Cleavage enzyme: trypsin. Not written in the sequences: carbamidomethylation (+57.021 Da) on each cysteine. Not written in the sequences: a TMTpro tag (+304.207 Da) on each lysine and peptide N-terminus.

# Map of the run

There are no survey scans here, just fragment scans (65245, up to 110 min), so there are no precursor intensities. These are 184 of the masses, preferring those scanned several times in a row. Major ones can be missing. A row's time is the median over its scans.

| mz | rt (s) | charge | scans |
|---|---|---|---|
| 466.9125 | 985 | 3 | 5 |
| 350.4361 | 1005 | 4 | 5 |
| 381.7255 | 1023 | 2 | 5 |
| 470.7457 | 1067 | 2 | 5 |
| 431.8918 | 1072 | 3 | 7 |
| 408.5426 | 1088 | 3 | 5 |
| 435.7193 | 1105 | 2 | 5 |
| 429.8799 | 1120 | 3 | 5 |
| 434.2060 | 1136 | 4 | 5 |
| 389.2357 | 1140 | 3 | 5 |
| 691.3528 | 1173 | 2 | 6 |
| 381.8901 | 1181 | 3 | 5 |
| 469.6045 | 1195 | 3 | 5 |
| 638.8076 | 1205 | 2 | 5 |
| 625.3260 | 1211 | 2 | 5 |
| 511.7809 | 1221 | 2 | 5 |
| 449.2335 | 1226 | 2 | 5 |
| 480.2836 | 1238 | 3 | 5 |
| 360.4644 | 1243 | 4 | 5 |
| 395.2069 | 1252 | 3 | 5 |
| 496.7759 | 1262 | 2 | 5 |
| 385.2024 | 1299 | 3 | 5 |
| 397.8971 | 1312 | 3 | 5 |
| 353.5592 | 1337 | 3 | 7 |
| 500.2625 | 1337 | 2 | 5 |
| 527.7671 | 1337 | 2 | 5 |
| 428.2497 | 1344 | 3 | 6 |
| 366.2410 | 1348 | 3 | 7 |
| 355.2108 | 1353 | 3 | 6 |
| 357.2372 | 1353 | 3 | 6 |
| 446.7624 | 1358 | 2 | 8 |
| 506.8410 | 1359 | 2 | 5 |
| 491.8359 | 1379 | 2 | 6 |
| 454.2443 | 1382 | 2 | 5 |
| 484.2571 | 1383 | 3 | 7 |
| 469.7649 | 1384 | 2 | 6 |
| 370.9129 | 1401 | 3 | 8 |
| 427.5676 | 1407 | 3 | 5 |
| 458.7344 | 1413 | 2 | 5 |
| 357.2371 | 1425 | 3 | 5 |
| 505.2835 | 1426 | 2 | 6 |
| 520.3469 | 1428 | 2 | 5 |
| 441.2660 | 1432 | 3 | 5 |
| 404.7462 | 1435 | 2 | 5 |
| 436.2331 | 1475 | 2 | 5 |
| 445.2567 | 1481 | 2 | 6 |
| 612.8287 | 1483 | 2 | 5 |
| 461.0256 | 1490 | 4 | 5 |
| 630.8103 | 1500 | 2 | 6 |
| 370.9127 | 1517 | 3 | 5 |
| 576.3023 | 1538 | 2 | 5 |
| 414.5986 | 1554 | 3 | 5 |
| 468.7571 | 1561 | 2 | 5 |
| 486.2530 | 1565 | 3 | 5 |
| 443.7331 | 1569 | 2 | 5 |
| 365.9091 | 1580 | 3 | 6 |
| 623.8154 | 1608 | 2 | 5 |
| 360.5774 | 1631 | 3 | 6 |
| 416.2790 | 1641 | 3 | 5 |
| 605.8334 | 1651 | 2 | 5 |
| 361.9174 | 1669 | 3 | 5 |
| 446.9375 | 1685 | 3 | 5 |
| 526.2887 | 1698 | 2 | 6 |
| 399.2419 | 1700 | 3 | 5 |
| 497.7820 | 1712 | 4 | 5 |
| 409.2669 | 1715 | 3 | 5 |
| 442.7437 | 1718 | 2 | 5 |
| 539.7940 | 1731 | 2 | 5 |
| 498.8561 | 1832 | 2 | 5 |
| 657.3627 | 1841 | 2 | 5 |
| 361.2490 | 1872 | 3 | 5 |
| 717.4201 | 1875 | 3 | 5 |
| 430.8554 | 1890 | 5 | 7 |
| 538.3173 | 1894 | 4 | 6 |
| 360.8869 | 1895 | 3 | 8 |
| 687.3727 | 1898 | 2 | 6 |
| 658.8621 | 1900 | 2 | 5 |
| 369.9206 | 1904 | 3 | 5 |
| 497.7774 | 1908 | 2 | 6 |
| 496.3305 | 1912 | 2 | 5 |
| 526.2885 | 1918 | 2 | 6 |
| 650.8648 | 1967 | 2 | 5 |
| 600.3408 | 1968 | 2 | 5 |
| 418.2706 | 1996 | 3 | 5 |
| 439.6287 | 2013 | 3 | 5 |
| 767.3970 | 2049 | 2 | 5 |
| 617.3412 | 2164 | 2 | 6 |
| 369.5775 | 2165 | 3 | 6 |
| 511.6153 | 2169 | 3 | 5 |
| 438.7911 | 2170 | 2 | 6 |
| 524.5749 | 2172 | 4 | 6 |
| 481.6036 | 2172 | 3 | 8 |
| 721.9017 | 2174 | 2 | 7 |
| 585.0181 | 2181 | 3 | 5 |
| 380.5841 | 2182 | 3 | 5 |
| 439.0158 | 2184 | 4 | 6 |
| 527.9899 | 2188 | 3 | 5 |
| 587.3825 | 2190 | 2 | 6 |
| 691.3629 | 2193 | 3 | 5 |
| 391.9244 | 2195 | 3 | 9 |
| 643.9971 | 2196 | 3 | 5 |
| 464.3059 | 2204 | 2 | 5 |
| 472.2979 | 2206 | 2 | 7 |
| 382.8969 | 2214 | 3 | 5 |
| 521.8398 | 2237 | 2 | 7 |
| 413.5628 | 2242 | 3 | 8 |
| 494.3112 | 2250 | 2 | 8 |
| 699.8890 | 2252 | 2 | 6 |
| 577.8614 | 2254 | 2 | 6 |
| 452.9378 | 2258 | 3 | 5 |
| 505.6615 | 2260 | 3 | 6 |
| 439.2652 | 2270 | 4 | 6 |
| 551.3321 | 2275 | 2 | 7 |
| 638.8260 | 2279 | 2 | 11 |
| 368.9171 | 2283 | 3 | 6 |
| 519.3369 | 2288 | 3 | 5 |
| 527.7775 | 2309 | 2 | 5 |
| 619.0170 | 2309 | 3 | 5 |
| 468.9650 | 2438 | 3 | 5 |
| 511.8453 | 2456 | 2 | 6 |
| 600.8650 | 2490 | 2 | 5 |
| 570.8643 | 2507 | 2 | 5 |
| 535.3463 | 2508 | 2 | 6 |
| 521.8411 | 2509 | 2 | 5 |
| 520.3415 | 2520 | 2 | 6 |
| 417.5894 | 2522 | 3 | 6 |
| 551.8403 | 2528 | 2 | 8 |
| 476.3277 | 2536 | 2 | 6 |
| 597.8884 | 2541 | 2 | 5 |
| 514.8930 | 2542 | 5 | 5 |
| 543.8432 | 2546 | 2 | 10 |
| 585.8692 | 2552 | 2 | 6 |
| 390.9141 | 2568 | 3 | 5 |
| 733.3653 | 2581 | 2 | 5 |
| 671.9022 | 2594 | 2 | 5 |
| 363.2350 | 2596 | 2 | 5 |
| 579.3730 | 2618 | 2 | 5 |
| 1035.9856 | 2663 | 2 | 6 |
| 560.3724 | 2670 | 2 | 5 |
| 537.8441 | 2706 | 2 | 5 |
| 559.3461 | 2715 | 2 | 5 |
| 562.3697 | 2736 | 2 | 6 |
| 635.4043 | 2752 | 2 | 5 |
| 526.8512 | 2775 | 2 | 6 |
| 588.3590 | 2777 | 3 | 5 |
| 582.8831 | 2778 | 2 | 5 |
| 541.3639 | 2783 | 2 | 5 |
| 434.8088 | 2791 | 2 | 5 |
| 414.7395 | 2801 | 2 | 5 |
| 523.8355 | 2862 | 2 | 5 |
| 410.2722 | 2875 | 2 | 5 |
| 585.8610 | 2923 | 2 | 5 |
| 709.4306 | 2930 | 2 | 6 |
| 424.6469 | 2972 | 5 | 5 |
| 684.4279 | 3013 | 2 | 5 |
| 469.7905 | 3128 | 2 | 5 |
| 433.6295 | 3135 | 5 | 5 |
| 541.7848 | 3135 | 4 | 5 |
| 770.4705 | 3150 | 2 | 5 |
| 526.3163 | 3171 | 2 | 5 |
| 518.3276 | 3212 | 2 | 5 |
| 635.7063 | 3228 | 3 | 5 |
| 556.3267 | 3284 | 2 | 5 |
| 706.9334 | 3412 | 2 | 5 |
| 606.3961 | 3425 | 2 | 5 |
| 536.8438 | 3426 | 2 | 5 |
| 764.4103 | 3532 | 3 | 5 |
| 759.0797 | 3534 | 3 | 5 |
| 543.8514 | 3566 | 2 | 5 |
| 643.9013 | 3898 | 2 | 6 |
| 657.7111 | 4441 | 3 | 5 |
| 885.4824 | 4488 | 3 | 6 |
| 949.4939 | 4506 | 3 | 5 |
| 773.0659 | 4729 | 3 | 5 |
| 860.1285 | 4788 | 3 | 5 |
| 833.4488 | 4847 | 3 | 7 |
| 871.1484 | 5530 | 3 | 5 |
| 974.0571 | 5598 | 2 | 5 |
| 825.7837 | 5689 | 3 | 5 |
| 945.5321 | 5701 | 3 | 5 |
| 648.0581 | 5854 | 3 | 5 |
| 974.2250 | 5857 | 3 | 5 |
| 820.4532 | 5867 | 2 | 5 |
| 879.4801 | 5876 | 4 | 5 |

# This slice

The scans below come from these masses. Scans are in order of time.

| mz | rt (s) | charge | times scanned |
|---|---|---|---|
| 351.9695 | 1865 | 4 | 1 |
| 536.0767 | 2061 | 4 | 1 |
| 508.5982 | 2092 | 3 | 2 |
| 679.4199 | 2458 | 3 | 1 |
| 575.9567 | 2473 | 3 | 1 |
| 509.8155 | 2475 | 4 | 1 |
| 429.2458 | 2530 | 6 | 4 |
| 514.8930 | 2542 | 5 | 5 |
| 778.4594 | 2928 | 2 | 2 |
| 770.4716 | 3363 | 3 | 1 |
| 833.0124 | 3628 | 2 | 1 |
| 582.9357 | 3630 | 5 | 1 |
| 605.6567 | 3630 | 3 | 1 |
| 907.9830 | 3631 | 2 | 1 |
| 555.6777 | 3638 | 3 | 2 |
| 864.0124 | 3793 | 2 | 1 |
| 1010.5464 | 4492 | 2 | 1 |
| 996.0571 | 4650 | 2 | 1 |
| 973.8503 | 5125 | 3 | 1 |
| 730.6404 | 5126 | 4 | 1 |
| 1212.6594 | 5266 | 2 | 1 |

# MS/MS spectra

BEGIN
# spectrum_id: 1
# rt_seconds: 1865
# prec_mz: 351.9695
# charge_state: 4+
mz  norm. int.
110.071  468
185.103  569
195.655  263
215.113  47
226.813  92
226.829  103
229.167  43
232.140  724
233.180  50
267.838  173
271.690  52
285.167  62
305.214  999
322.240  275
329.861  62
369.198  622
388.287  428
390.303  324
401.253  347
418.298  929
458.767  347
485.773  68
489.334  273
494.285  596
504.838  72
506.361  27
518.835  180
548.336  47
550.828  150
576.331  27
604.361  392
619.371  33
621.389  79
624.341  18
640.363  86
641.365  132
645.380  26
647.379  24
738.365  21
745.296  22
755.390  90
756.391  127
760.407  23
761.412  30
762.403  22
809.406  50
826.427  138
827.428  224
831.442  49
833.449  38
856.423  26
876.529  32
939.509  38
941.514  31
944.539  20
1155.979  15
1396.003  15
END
Hits:
#1 IADKHGR (confidence 0.99)
Peak annotations: 232.140 y2, 369.198 y3, 185.103 y3 2+, 401.253 y4 2+, 267.838 y4 3+, 458.767 y5 2+, 494.285 y6 2+, 329.861 y6 3+, 418.298 b1, 489.334 b2, 604.361 b3, 518.835 b4 2+, 215.113 y2-NH3, 485.773 y6-NH3 2+, 390.303 a1, 548.336 int DK, 619.371 int ADK, 110.071 imm H, 305.214 tag ion

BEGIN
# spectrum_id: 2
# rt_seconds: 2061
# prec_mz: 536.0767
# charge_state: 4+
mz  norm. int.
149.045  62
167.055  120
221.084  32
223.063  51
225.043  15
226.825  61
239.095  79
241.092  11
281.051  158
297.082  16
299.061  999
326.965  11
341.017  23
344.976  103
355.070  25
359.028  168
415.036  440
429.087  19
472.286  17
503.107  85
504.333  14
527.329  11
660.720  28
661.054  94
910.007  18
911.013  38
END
Hits:
#1 SASAKPAEKPSR (confidence 0.60)
Peak annotations: 527.329 b5 2+

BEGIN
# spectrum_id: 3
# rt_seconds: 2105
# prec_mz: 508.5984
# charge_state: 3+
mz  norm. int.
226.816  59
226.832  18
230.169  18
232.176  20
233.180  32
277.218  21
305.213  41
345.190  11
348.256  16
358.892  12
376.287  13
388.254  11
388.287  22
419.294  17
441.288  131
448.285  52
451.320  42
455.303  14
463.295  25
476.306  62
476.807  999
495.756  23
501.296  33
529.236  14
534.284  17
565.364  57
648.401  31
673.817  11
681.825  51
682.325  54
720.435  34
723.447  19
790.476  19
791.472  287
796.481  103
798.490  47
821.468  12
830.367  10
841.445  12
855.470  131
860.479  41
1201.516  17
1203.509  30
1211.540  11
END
Hits: not identified

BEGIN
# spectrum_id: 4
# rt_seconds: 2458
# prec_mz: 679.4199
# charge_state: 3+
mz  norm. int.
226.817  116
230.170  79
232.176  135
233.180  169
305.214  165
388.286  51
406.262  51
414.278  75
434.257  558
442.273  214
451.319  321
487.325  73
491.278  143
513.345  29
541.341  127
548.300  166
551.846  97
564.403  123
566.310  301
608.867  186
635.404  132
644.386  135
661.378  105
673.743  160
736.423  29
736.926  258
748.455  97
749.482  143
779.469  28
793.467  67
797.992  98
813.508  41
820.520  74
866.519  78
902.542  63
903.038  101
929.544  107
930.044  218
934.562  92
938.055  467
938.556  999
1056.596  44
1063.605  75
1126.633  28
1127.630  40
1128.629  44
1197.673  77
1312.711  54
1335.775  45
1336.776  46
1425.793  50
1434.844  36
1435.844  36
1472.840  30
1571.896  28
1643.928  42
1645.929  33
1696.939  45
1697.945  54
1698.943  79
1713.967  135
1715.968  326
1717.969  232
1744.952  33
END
Hits:
#1 HVKENAANIK (confidence 0.99)
Peak annotations: 451.319 y1, 564.403 y2, 749.482 y4, 820.520 y5, 934.562 y6, 1063.605 y7, 748.455 y8 2+, 797.992 y9 2+, 442.273 b1, 541.341 b2, 487.325 b3 2+, 551.846 b4 2+, 608.867 b5 2+, 644.386 b6 2+, 1472.840 b8, 736.926 b8 2+, 793.467 b9 2+, 414.278 a1, 513.345 a2, 673.743 precursor-NH3 3+, 305.214 tag ion

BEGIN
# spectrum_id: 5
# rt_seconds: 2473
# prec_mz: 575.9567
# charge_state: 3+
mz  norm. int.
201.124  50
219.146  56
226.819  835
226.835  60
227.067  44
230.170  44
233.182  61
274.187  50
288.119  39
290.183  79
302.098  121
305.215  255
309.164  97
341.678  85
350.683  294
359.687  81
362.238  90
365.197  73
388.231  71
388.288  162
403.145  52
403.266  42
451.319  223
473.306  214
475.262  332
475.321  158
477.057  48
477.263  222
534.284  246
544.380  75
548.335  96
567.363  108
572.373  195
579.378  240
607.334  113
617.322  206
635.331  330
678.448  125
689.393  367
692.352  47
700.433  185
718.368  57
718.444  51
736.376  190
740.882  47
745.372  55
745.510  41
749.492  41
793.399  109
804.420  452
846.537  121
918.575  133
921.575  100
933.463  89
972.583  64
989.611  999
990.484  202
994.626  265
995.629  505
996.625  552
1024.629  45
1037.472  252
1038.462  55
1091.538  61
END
Hits:
#1 GDGTTGEDITSNVR (confidence 0.99)
Peak annotations: 274.187 y2, 388.231 y3, 475.262 y4, 689.393 y6, 804.420 y7, 933.463 y8, 990.484 y9, 1091.538 y10, 362.238 b1, 477.263 b2, 534.284 b3, 635.331 b4, 736.376 b5, 793.399 b6, 1037.472 b8, 617.322 b4-H2O, 718.368 b5-H2O, 607.334 a4, 288.119 int TGE, 302.098 int GED, 403.145 int TGED, 305.215 tag ion

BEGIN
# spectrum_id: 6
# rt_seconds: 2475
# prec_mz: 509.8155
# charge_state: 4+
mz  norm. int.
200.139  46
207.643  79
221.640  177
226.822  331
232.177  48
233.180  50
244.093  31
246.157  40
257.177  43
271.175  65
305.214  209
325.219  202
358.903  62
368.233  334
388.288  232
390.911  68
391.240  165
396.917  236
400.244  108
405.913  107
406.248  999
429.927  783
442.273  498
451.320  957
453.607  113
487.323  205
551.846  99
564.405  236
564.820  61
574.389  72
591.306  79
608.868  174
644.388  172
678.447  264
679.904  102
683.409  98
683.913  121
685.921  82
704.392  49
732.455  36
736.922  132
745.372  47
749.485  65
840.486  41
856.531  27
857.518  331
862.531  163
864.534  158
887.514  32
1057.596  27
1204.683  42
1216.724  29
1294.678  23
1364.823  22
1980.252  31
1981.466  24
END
Same neutral mass as scan 4, at another charge and at about the same time. Shared peaks include scan 4's b3 2+, b4 2+, b5 2+, b6 2+, b8 2+, y1, y2 and y4.
Hits:
#1 HVKENAANIK (confidence 0.99)
Peak annotations: 451.320 y1, 564.405 y2, 678.447 y3, 749.485 y4, 442.273 b1, 221.640 b1 2+, 271.175 b2 2+, 487.323 b3 2+, 325.219 b3 3+, 551.846 b4 2+, 368.233 b4 3+, 1216.724 b5, 608.868 b5 2+, 406.248 b5 3+, 644.388 b6 2+, 429.927 b6 3+, 679.904 b7 2+, 453.607 b7 3+, 736.922 b8 2+, 732.455 y4-NH3, 244.093 int EN, 305.214 tag ion

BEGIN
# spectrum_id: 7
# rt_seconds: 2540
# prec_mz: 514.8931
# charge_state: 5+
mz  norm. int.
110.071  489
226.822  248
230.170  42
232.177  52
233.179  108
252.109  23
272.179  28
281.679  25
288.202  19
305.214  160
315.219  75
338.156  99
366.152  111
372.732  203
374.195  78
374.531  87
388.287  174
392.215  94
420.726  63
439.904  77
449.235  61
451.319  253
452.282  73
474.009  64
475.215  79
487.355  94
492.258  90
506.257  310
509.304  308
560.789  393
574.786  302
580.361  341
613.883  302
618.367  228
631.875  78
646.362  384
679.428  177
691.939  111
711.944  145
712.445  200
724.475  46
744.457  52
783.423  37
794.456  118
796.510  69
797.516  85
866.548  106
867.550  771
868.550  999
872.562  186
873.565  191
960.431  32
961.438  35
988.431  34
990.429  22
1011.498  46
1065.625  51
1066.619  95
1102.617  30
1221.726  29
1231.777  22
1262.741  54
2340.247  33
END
Hits:
#1 FGHHGGNHPVKDVEK (confidence 0.99)
Peak annotations: 451.319 y1, 580.361 y2, 679.428 y3, 794.456 y4, 613.883 y5 2+, 711.944 y7 2+, 452.282 b1, 509.304 b2, 646.362 b3, 783.423 b4, 392.215 b4 2+, 420.726 b5 2+, 449.235 b6 2+, 1011.498 b7, 506.257 b7 2+, 574.786 b8 2+, 281.679 y2-H2O 2+, 618.367 a3, 252.109 int HGG, 366.152 int HGGN, 744.457 int PVKD, 110.071 imm H, 305.214 tag ion, 712.445 y7 2+ M+1

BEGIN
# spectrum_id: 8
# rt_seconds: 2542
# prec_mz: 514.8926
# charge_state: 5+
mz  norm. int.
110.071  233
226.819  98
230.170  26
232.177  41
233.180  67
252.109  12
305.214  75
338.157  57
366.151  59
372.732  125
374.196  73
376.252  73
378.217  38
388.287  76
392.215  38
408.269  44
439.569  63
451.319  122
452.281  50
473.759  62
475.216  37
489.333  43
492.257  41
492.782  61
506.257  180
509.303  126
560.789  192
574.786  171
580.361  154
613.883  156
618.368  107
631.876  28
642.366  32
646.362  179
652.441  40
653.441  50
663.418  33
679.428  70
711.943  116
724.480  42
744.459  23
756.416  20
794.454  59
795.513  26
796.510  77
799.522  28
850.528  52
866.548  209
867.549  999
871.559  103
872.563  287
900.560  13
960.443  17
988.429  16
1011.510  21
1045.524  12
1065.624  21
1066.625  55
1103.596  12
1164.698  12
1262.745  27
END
Same precursor as scan 7 and at about the same time. Recurring here: scan 7's b7 2+, b8 2+, y1, y2, y3, y4, y5 2+ and y7 2+.
Hits:
#1 FGHHGGNHPVKDVEK (confidence 0.99)
Peak annotations: 451.319 y1, 580.361 y2, 679.428 y3, 794.454 y4, 613.883 y5 2+, 663.418 y6 2+, 711.943 y7 2+, 642.366 y12 3+, 452.281 b1, 509.303 b2, 646.362 b3, 392.215 b4 2+, 1011.510 b7, 506.257 b7 2+, 574.786 b8 2+, 618.368 a3, 252.109 int HGG, 366.151 int HGGN, 744.459 int PVKD, 110.071 imm H, 305.214 tag ion

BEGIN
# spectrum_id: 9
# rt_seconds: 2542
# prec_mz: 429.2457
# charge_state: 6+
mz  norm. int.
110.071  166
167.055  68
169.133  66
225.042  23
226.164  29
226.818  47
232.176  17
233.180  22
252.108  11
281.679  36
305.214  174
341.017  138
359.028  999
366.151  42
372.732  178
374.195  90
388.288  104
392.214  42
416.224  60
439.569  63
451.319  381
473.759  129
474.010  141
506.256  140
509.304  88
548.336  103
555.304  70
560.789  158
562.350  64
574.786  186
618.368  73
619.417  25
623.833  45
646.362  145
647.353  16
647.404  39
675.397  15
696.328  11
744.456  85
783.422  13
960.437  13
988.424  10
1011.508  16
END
The same neutral mass as scan 7, in a different charge state and at about the same time. The peaks in common include that scan's b2, b3, b4, b4 2+, b7, b7 2+, b8 2+ and y1.
Hits:
#1 FGHHGGNHPVKDVEK (confidence 0.90)
Peak annotations: 451.319 y1, 226.164 y1 2+, 509.304 b2, 646.362 b3, 783.422 b4, 392.214 b4 2+, 1011.508 b7, 506.256 b7 2+, 574.786 b8 2+, 562.350 y2-H2O, 281.679 y2-H2O 2+, 618.368 a3, 252.108 int HGG, 366.151 int HGGN, 647.404 int VKD, 744.456 int PVKD, 110.071 imm H, 305.214 tag ion

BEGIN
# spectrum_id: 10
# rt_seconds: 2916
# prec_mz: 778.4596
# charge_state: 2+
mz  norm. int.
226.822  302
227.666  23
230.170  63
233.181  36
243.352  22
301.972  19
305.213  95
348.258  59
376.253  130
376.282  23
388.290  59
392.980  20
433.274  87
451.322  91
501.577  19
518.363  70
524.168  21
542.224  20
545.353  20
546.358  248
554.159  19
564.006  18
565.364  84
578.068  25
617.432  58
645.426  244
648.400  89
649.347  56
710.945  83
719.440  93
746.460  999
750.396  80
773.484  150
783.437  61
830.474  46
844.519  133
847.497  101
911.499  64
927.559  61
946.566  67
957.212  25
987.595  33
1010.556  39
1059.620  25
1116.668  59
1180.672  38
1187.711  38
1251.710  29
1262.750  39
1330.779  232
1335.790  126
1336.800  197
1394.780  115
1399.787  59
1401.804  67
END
Hits:
#1 AGLVQAM[Oxidation]NK (confidence 0.99)
Peak annotations: 451.322 y1, 565.364 y2, 783.437 y4, 911.499 y5, 1010.556 y6, 1180.672 y8, 376.253 b1, 433.274 b2, 546.358 b3, 645.426 b4, 773.484 b5, 844.519 b6, 648.400 y3-CH4SO, 719.440 y4-CH4SO, 847.497 y5-CH4SO, 946.566 y6-CH4SO, 1116.668 y8-CH4SO, 927.559 b7-CH4SO, 348.258 a1, 518.363 a3, 617.432 a4, 746.460 precursor-CH4SO 2+, 305.213 tag ion

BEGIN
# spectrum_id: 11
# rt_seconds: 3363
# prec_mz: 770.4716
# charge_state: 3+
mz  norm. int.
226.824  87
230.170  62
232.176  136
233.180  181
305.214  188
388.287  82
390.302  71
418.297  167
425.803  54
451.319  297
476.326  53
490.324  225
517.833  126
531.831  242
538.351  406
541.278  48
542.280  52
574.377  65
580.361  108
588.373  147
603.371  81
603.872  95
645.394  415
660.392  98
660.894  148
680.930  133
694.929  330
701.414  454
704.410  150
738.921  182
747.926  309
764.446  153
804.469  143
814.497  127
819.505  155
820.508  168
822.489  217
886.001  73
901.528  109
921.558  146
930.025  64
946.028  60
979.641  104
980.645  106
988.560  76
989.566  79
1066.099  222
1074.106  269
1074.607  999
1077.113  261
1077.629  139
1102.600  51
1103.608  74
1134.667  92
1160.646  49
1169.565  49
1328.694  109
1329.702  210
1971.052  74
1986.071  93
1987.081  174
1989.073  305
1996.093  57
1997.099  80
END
Hits:
#1 KTSHINVVLEEK (confidence 0.99)
Peak annotations: 451.319 y1, 580.361 y2, 822.489 y4, 921.558 y5, 1134.667 y7, 531.831 b4 2+, 588.373 b5 2+, 645.394 b6 2+, 694.929 b7 2+, 305.214 tag ion
Probable co-eluting peptide: LKEPENSSIYSK (3+), giving 538.351 y2, 701.414 y3, 814.497 y4, 901.528 y5, 979.641 b3, 988.560 y6, 1102.600 y7, 1328.694 y9

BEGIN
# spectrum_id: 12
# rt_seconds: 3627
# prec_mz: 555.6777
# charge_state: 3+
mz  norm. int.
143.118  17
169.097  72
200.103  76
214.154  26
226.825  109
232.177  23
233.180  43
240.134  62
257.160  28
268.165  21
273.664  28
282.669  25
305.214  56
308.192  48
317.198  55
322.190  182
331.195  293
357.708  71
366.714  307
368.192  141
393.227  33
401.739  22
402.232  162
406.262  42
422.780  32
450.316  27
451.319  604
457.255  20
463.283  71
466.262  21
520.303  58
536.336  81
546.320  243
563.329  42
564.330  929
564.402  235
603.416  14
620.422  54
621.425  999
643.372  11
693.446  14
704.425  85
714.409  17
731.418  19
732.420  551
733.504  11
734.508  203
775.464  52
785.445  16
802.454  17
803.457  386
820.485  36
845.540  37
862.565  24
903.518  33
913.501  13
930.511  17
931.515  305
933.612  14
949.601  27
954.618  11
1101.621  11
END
Hits:
#1 TGTPAAQIGLK (confidence 0.99)
Peak annotations: 451.319 y1, 564.402 y2, 621.425 y3, 734.508 y4, 862.565 y5, 933.612 y6, 406.262 b1, 463.283 b2, 564.330 b3, 732.420 b5, 803.457 b6, 931.515 b7, 1101.621 b9, 603.416 y3-H2O, 845.540 y5-NH3, 546.320 b3-H2O, 643.372 b4-H2O, 714.409 b5-H2O, 785.445 b6-H2O, 913.501 b7-H2O, 536.336 a3, 704.425 a5, 775.464 a6, 903.518 a7, 169.097 int PA, 200.103 int AQ, 240.134 int PAA, 368.192 int PAAQ, 305.214 tag ion

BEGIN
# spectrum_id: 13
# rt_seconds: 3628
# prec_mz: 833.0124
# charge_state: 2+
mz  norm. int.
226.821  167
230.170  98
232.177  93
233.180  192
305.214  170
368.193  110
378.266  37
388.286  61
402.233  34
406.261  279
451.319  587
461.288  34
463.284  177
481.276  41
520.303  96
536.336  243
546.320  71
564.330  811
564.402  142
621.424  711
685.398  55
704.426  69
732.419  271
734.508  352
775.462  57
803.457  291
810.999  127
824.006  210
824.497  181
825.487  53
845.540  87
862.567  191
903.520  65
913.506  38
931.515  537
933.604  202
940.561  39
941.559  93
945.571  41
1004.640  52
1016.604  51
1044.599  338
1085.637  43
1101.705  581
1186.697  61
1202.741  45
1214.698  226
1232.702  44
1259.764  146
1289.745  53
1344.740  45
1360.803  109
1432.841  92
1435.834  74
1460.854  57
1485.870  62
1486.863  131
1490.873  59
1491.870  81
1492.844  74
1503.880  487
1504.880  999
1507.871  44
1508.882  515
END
Same neutral mass as scan 12, in a different charge state and at about the same time. Recurring here: that scan's b6, b7, y1, y2, y3, y4, y5 and y6.
Hits:
#1 TGTPAAQIGLK (confidence 0.99)
Peak annotations: 451.319 y1, 564.402 y2, 621.424 y3, 734.508 y4, 862.567 y5, 933.604 y6, 1004.640 y7, 1202.741 y9, 1259.764 y10, 406.261 b1, 463.284 b2, 564.330 b3, 732.419 b5, 803.457 b6, 931.515 b7, 1044.599 b8, 1214.698 b10, 845.540 y5-NH3, 546.320 b3-H2O, 913.506 b7-H2O, 378.266 a1, 536.336 a3, 704.426 a5, 775.462 a6, 903.520 a7, 1016.604 a8, 824.006 precursor-H2O 2+, 824.497 precursor-NH3 2+, 368.193 int PAAQ, 481.276 int PAAQI, 305.214 tag ion

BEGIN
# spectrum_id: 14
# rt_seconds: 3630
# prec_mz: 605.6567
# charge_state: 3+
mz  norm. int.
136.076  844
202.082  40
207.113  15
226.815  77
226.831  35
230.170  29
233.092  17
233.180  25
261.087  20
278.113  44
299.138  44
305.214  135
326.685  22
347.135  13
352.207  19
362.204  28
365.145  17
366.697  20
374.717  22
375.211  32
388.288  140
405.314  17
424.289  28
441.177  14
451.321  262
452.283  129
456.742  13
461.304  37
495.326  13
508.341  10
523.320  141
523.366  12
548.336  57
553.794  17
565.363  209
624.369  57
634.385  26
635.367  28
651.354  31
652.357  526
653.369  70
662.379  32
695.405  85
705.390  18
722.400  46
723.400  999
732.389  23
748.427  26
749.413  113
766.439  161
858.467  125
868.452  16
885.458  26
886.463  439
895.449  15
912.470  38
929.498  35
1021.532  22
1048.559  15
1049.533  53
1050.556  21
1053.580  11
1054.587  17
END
Hits:
#1 FAEAYYNSNK (confidence 0.99)
Peak annotations: 451.321 y1, 565.363 y2, 766.439 y4, 929.498 y5, 452.283 b1, 523.320 b2, 652.357 b3, 723.400 b4, 886.463 b5, 1049.533 b6, 548.336 y2-NH3, 634.385 y3-H2O, 635.367 y3-NH3, 748.427 y4-H2O, 749.413 y4-NH3, 374.717 y4-H2O 2+, 375.211 y4-NH3 2+, 912.470 y5-NH3, 456.742 y5-NH3 2+, 705.390 b4-H2O, 868.452 b5-H2O, 424.289 a1, 495.326 a2, 624.369 a3, 695.405 a4, 858.467 a5, 1021.532 a6, 202.082 int NS, 278.113 int YN, 347.135 int YNS-H2O, 365.145 int YNS, 441.177 int YYN, 136.076 imm Y, 305.214 tag ion

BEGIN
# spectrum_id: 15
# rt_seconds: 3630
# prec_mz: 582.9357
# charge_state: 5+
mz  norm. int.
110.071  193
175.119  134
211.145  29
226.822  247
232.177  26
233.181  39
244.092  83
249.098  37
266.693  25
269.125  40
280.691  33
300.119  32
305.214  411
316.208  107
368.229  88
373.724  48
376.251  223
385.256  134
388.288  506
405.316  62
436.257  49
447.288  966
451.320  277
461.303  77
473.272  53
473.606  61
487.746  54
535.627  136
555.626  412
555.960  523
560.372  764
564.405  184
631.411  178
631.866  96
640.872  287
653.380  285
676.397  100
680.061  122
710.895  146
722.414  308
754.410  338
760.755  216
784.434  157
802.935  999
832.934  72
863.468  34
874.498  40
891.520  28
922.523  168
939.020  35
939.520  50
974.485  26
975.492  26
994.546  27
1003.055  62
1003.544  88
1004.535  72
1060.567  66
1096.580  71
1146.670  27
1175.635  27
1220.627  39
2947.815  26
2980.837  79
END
Hits:
#1 AAIADGAKPSDLNRPGHVFPLR (confidence 0.99)
Peak annotations: 175.119 y1, 385.256 y3, 922.523 y8, 653.380 y11 2+, 710.895 y12 2+, 754.410 y13 2+, 802.935 y14 2+, 535.627 y14 3+, 722.414 y17 3+, 784.434 y19 3+, 376.251 b1, 447.288 b2, 560.372 b3, 631.411 b4, 874.498 b7, 760.755 b17 3+, 368.229 y3-NH3, 1175.635 y10-NH3, 211.145 int PL, 244.092 int ADG, 300.119 int PSD, 676.397 int DGAK, 110.071 imm H, 305.214 tag ion

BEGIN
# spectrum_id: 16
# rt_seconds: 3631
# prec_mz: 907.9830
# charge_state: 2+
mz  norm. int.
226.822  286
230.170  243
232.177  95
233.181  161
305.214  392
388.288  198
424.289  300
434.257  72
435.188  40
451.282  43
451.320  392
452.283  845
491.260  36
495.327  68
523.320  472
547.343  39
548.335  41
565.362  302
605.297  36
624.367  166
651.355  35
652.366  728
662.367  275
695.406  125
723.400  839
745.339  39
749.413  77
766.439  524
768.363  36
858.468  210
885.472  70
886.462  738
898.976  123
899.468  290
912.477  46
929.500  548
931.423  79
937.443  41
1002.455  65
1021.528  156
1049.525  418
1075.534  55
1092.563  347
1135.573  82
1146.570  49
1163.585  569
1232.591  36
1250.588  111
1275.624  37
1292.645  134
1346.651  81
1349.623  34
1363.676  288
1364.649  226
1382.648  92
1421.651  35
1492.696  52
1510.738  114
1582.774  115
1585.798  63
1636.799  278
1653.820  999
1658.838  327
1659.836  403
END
The same neutral mass as scan 14, in a different charge state and at about the same time. The peaks in common include scan 14's b3, b4, b5, b6, y1, y2, y4 and y5.
Hits:
#1 FAEAYYNSNK (confidence 0.99)
Peak annotations: 451.320 y1, 565.362 y2, 766.439 y4, 929.500 y5, 1092.563 y6, 1292.645 y8, 1363.676 y9, 452.283 b1, 523.320 b2, 652.366 b3, 723.400 b4, 886.462 b5, 1049.525 b6, 1364.649 b9, 548.335 y2-NH3, 749.413 y4-NH3, 912.477 y5-NH3, 1075.534 y6-NH3, 1146.570 y7-NH3, 1275.624 y8-NH3, 1232.591 b8-H2O, 424.289 a1, 495.327 a2, 624.367 a3, 695.406 a4, 858.468 a5, 1021.528 a6, 898.976 precursor-H2O 2+, 899.468 precursor-NH3 2+, 435.188 int AEAY, 305.214 tag ion

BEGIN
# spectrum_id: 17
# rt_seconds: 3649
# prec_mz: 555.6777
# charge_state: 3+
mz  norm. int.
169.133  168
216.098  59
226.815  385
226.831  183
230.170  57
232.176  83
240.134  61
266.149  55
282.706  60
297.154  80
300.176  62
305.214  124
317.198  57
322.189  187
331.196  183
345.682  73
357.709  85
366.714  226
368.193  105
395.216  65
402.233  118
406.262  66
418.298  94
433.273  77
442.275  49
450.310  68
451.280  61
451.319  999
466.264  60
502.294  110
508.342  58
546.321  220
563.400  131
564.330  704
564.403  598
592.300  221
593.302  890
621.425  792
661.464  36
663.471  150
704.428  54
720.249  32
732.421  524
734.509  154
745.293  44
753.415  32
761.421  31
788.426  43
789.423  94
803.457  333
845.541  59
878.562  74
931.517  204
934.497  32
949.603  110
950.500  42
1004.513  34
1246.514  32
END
The same precursor as scan 12 and at about the same time. Recurring here: scan 12's b3, b5, b6, b7, y1, y2, y3 and y4.
Hits:
#1 TGTPAAQIGLK (confidence 0.99)
Peak annotations: 451.319 y1, 564.403 y2, 282.706 y2 2+, 621.425 y3, 734.509 y4, 406.262 b1, 564.330 b3, 732.421 b5, 803.457 b6, 931.517 b7, 845.541 y5-NH3, 546.321 b3-H2O, 704.428 a5, 240.134 int PAA, 368.193 int PAAQ, 305.214 tag ion
Probable co-eluting peptide: AGCPVSQVLK (3+), giving 433.273 b2, 593.302 b3, 663.471 y3, 789.423 b5, 878.562 y5, 1004.513 b7

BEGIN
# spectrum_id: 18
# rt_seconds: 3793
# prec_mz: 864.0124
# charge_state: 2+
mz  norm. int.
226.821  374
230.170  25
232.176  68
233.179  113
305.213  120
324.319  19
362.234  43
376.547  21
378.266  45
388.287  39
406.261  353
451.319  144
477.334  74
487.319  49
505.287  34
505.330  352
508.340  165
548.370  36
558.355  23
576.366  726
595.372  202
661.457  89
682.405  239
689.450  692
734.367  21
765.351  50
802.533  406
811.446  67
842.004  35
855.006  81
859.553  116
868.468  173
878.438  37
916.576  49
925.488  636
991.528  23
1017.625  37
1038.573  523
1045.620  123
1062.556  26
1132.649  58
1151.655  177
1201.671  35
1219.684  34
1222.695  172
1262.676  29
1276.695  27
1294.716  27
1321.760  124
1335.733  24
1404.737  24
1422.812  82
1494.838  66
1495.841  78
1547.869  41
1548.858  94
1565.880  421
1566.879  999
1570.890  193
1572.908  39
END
Hits:
#1 TVAILGGESSGK (confidence 0.99)
Peak annotations: 451.319 y1, 508.340 y2, 595.372 y3, 682.405 y4, 811.446 y5, 868.468 y6, 925.488 y7, 1038.573 y8, 1151.655 y9, 1222.695 y10, 1321.760 y11, 406.261 b1, 505.330 b2, 576.366 b3, 689.450 b4, 802.533 b5, 859.553 b6, 916.576 b7, 1045.620 b8, 1132.649 b9, 1219.684 b10, 1276.695 b11, 487.319 b2-H2O, 558.355 b3-H2O, 1201.671 b10-H2O, 378.266 a1, 477.334 a2, 548.370 a3, 661.457 a4, 1017.625 a8, 855.006 precursor-H2O 2+, 305.213 tag ion

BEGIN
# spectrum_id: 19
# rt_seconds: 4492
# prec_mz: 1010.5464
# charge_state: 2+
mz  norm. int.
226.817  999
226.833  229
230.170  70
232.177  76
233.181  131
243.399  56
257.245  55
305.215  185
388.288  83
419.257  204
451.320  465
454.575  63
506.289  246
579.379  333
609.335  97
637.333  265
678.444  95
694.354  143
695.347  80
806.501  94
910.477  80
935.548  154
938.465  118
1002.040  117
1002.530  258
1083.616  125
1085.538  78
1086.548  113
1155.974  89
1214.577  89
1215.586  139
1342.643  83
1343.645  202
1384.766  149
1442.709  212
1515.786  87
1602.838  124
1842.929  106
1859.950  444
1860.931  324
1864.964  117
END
Hits:
#1 NSMGPFFEQVQK (confidence 0.99)
Peak annotations: 451.320 y1, 579.379 y2, 678.444 y3, 806.501 y4, 935.548 y5, 419.257 b1, 506.289 b2, 637.333 b3, 694.354 b4, 938.465 b6, 1085.538 b7, 1214.577 b8, 1342.643 b9, 609.335 a3, 910.477 a6, 1002.040 precursor-NH3 2+, 305.215 tag ion

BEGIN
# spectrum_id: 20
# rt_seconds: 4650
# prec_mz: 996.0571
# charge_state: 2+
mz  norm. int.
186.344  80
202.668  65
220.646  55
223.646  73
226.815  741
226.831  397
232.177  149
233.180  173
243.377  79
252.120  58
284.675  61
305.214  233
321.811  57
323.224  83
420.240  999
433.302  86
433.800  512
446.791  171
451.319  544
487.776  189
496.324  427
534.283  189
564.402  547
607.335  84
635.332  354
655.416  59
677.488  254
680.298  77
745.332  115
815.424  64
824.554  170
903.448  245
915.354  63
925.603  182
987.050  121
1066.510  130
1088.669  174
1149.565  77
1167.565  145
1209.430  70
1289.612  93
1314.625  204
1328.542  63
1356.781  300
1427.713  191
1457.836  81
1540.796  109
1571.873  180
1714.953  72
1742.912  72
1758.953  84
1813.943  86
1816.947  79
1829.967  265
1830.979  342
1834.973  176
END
Hits:
#1 N[Deamidated]NTPGNYTFILK (confidence 0.99)
Peak annotations: 451.319 y1, 564.402 y2, 677.488 y3, 824.554 y4, 925.603 y5, 1088.669 y6, 1356.781 y9, 1457.836 y10, 1571.873 y11, 420.240 b1, 534.283 b2, 635.332 b3, 903.448 b6, 1066.510 b7, 1167.565 b8, 1314.625 b9, 1427.713 b10, 1540.796 b11, 607.335 a3, 987.050 precursor-H2O 2+, 680.298 int PGNYTF, 305.214 tag ion

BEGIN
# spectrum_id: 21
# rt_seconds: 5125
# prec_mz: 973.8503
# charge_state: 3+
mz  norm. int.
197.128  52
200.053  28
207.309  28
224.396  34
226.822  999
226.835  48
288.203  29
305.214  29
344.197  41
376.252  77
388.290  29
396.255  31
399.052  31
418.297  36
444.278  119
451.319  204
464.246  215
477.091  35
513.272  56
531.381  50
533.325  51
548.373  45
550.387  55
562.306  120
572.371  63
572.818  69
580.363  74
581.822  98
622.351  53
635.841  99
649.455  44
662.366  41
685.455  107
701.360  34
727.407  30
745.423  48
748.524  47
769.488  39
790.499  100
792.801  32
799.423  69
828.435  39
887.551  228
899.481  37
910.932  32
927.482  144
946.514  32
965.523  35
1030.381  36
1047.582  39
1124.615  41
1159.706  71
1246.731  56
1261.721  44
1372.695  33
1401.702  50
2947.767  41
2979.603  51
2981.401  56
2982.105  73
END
Hits:
#1 LDEHQPVFMPVGAFCPPLEK (confidence 0.99)
Peak annotations: 451.319 y1, 580.363 y2, 790.499 y4, 887.551 y5, 444.278 y5 2+, 1047.582 y6, 418.297 b1, 533.325 b2, 662.366 b3, 799.423 b4, 927.482 b5, 464.246 b5 2+, 562.306 b7 2+, 635.841 b8 2+, 1401.702 b9, 701.360 b9 2+, 344.197 int PVF, 305.214 tag ion
Probable co-eluting peptide: APVIFDNTVQVSVSPANEVVVK (3+), giving 550.387 y2, 572.371 b3, 649.455 y3, 685.455 b4, 748.524 y4, 1246.731 y9

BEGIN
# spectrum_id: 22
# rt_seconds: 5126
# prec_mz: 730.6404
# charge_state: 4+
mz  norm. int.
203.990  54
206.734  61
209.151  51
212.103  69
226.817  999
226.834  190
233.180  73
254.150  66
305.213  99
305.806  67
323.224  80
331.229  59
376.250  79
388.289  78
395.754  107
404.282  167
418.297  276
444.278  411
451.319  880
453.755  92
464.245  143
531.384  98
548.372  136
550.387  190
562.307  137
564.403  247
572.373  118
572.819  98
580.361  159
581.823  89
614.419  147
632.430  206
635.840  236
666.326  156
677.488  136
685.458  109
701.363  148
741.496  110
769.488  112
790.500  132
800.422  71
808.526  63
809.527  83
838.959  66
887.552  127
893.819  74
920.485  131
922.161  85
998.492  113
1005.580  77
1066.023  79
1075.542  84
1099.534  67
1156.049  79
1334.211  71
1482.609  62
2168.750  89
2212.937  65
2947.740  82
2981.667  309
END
Same neutral mass as scan 21, in a different charge state and at about the same time. The peaks in common include that scan's b7 2+, b8 2+, b9 2+, y1, y2, y4, y5 and y5 2+.
Hits:
#1 LDEHQPVFMPVGAFCPPLEK (confidence 0.90)
Peak annotations: 451.319 y1, 580.361 y2, 790.500 y4, 395.754 y4 2+, 887.552 y5, 444.278 y5 2+, 418.297 b1, 464.245 b5 2+, 562.307 b7 2+, 635.840 b8 2+, 701.363 b9 2+, 254.150 int PVG, 305.213 tag ion

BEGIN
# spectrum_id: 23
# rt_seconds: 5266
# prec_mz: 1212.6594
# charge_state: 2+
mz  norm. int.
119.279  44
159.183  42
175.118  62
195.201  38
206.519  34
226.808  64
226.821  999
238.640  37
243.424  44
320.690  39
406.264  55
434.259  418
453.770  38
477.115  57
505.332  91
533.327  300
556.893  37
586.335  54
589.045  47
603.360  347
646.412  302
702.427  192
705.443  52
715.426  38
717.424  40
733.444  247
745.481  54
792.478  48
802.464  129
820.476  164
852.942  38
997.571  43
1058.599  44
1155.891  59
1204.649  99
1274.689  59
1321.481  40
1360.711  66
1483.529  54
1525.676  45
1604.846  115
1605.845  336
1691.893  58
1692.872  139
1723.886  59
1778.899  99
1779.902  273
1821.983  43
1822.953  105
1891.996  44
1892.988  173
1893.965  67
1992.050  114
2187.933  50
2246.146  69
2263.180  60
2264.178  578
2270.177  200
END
Hits:
#1 EVLSSPFSSQNLEVPAFIR (confidence 0.99)
Peak annotations: 175.118 y1, 603.360 y5, 702.427 y6, 1058.599 y9, 1360.711 y12, 1604.846 y14, 1691.893 y15, 1778.899 y16, 1891.996 y17, 434.259 b1, 533.327 b2, 646.412 b3, 733.444 b4, 820.476 b5, 1821.983 b14, 586.335 y5-NH3, 715.426 b4-H2O, 802.464 b5-H2O, 406.264 a1, 505.332 a2, 792.478 a5

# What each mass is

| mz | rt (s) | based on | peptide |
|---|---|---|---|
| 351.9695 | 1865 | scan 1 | IADKHGR |
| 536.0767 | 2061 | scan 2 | SASAKPAEKPSR (uncertain) |
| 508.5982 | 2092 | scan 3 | no label |
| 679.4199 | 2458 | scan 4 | HVKENAANIK |
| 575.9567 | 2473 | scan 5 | GDGTTGEDITSNVR |
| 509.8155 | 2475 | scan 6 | HVKENAANIK |
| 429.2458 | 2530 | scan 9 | FGHHGGNHPVKDVEK |
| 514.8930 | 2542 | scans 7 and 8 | FGHHGGNHPVKDVEK |
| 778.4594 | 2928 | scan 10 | AGLVQAM[Oxidation]NK |
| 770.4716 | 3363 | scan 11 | KTSHINVVLEEK |
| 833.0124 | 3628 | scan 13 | TGTPAAQIGLK |
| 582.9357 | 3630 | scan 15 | AAIADGAKPSDLNRPGHVFPLR |
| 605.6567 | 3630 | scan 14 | FAEAYYNSNK |
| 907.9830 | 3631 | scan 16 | FAEAYYNSNK |
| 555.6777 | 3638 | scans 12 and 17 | TGTPAAQIGLK |
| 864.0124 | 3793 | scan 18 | TVAILGGESSGK |
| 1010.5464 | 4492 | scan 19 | NSMGPFFEQVQK |
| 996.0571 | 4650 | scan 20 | N[Deamidated]NTPGNYTFILK |
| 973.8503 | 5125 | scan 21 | LDEHQPVFMPVGAFCPPLEK |
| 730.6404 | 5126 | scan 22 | LDEHQPVFMPVGAFCPPLEK |
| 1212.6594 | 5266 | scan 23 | EVLSSPFSSQNLEVPAFIR |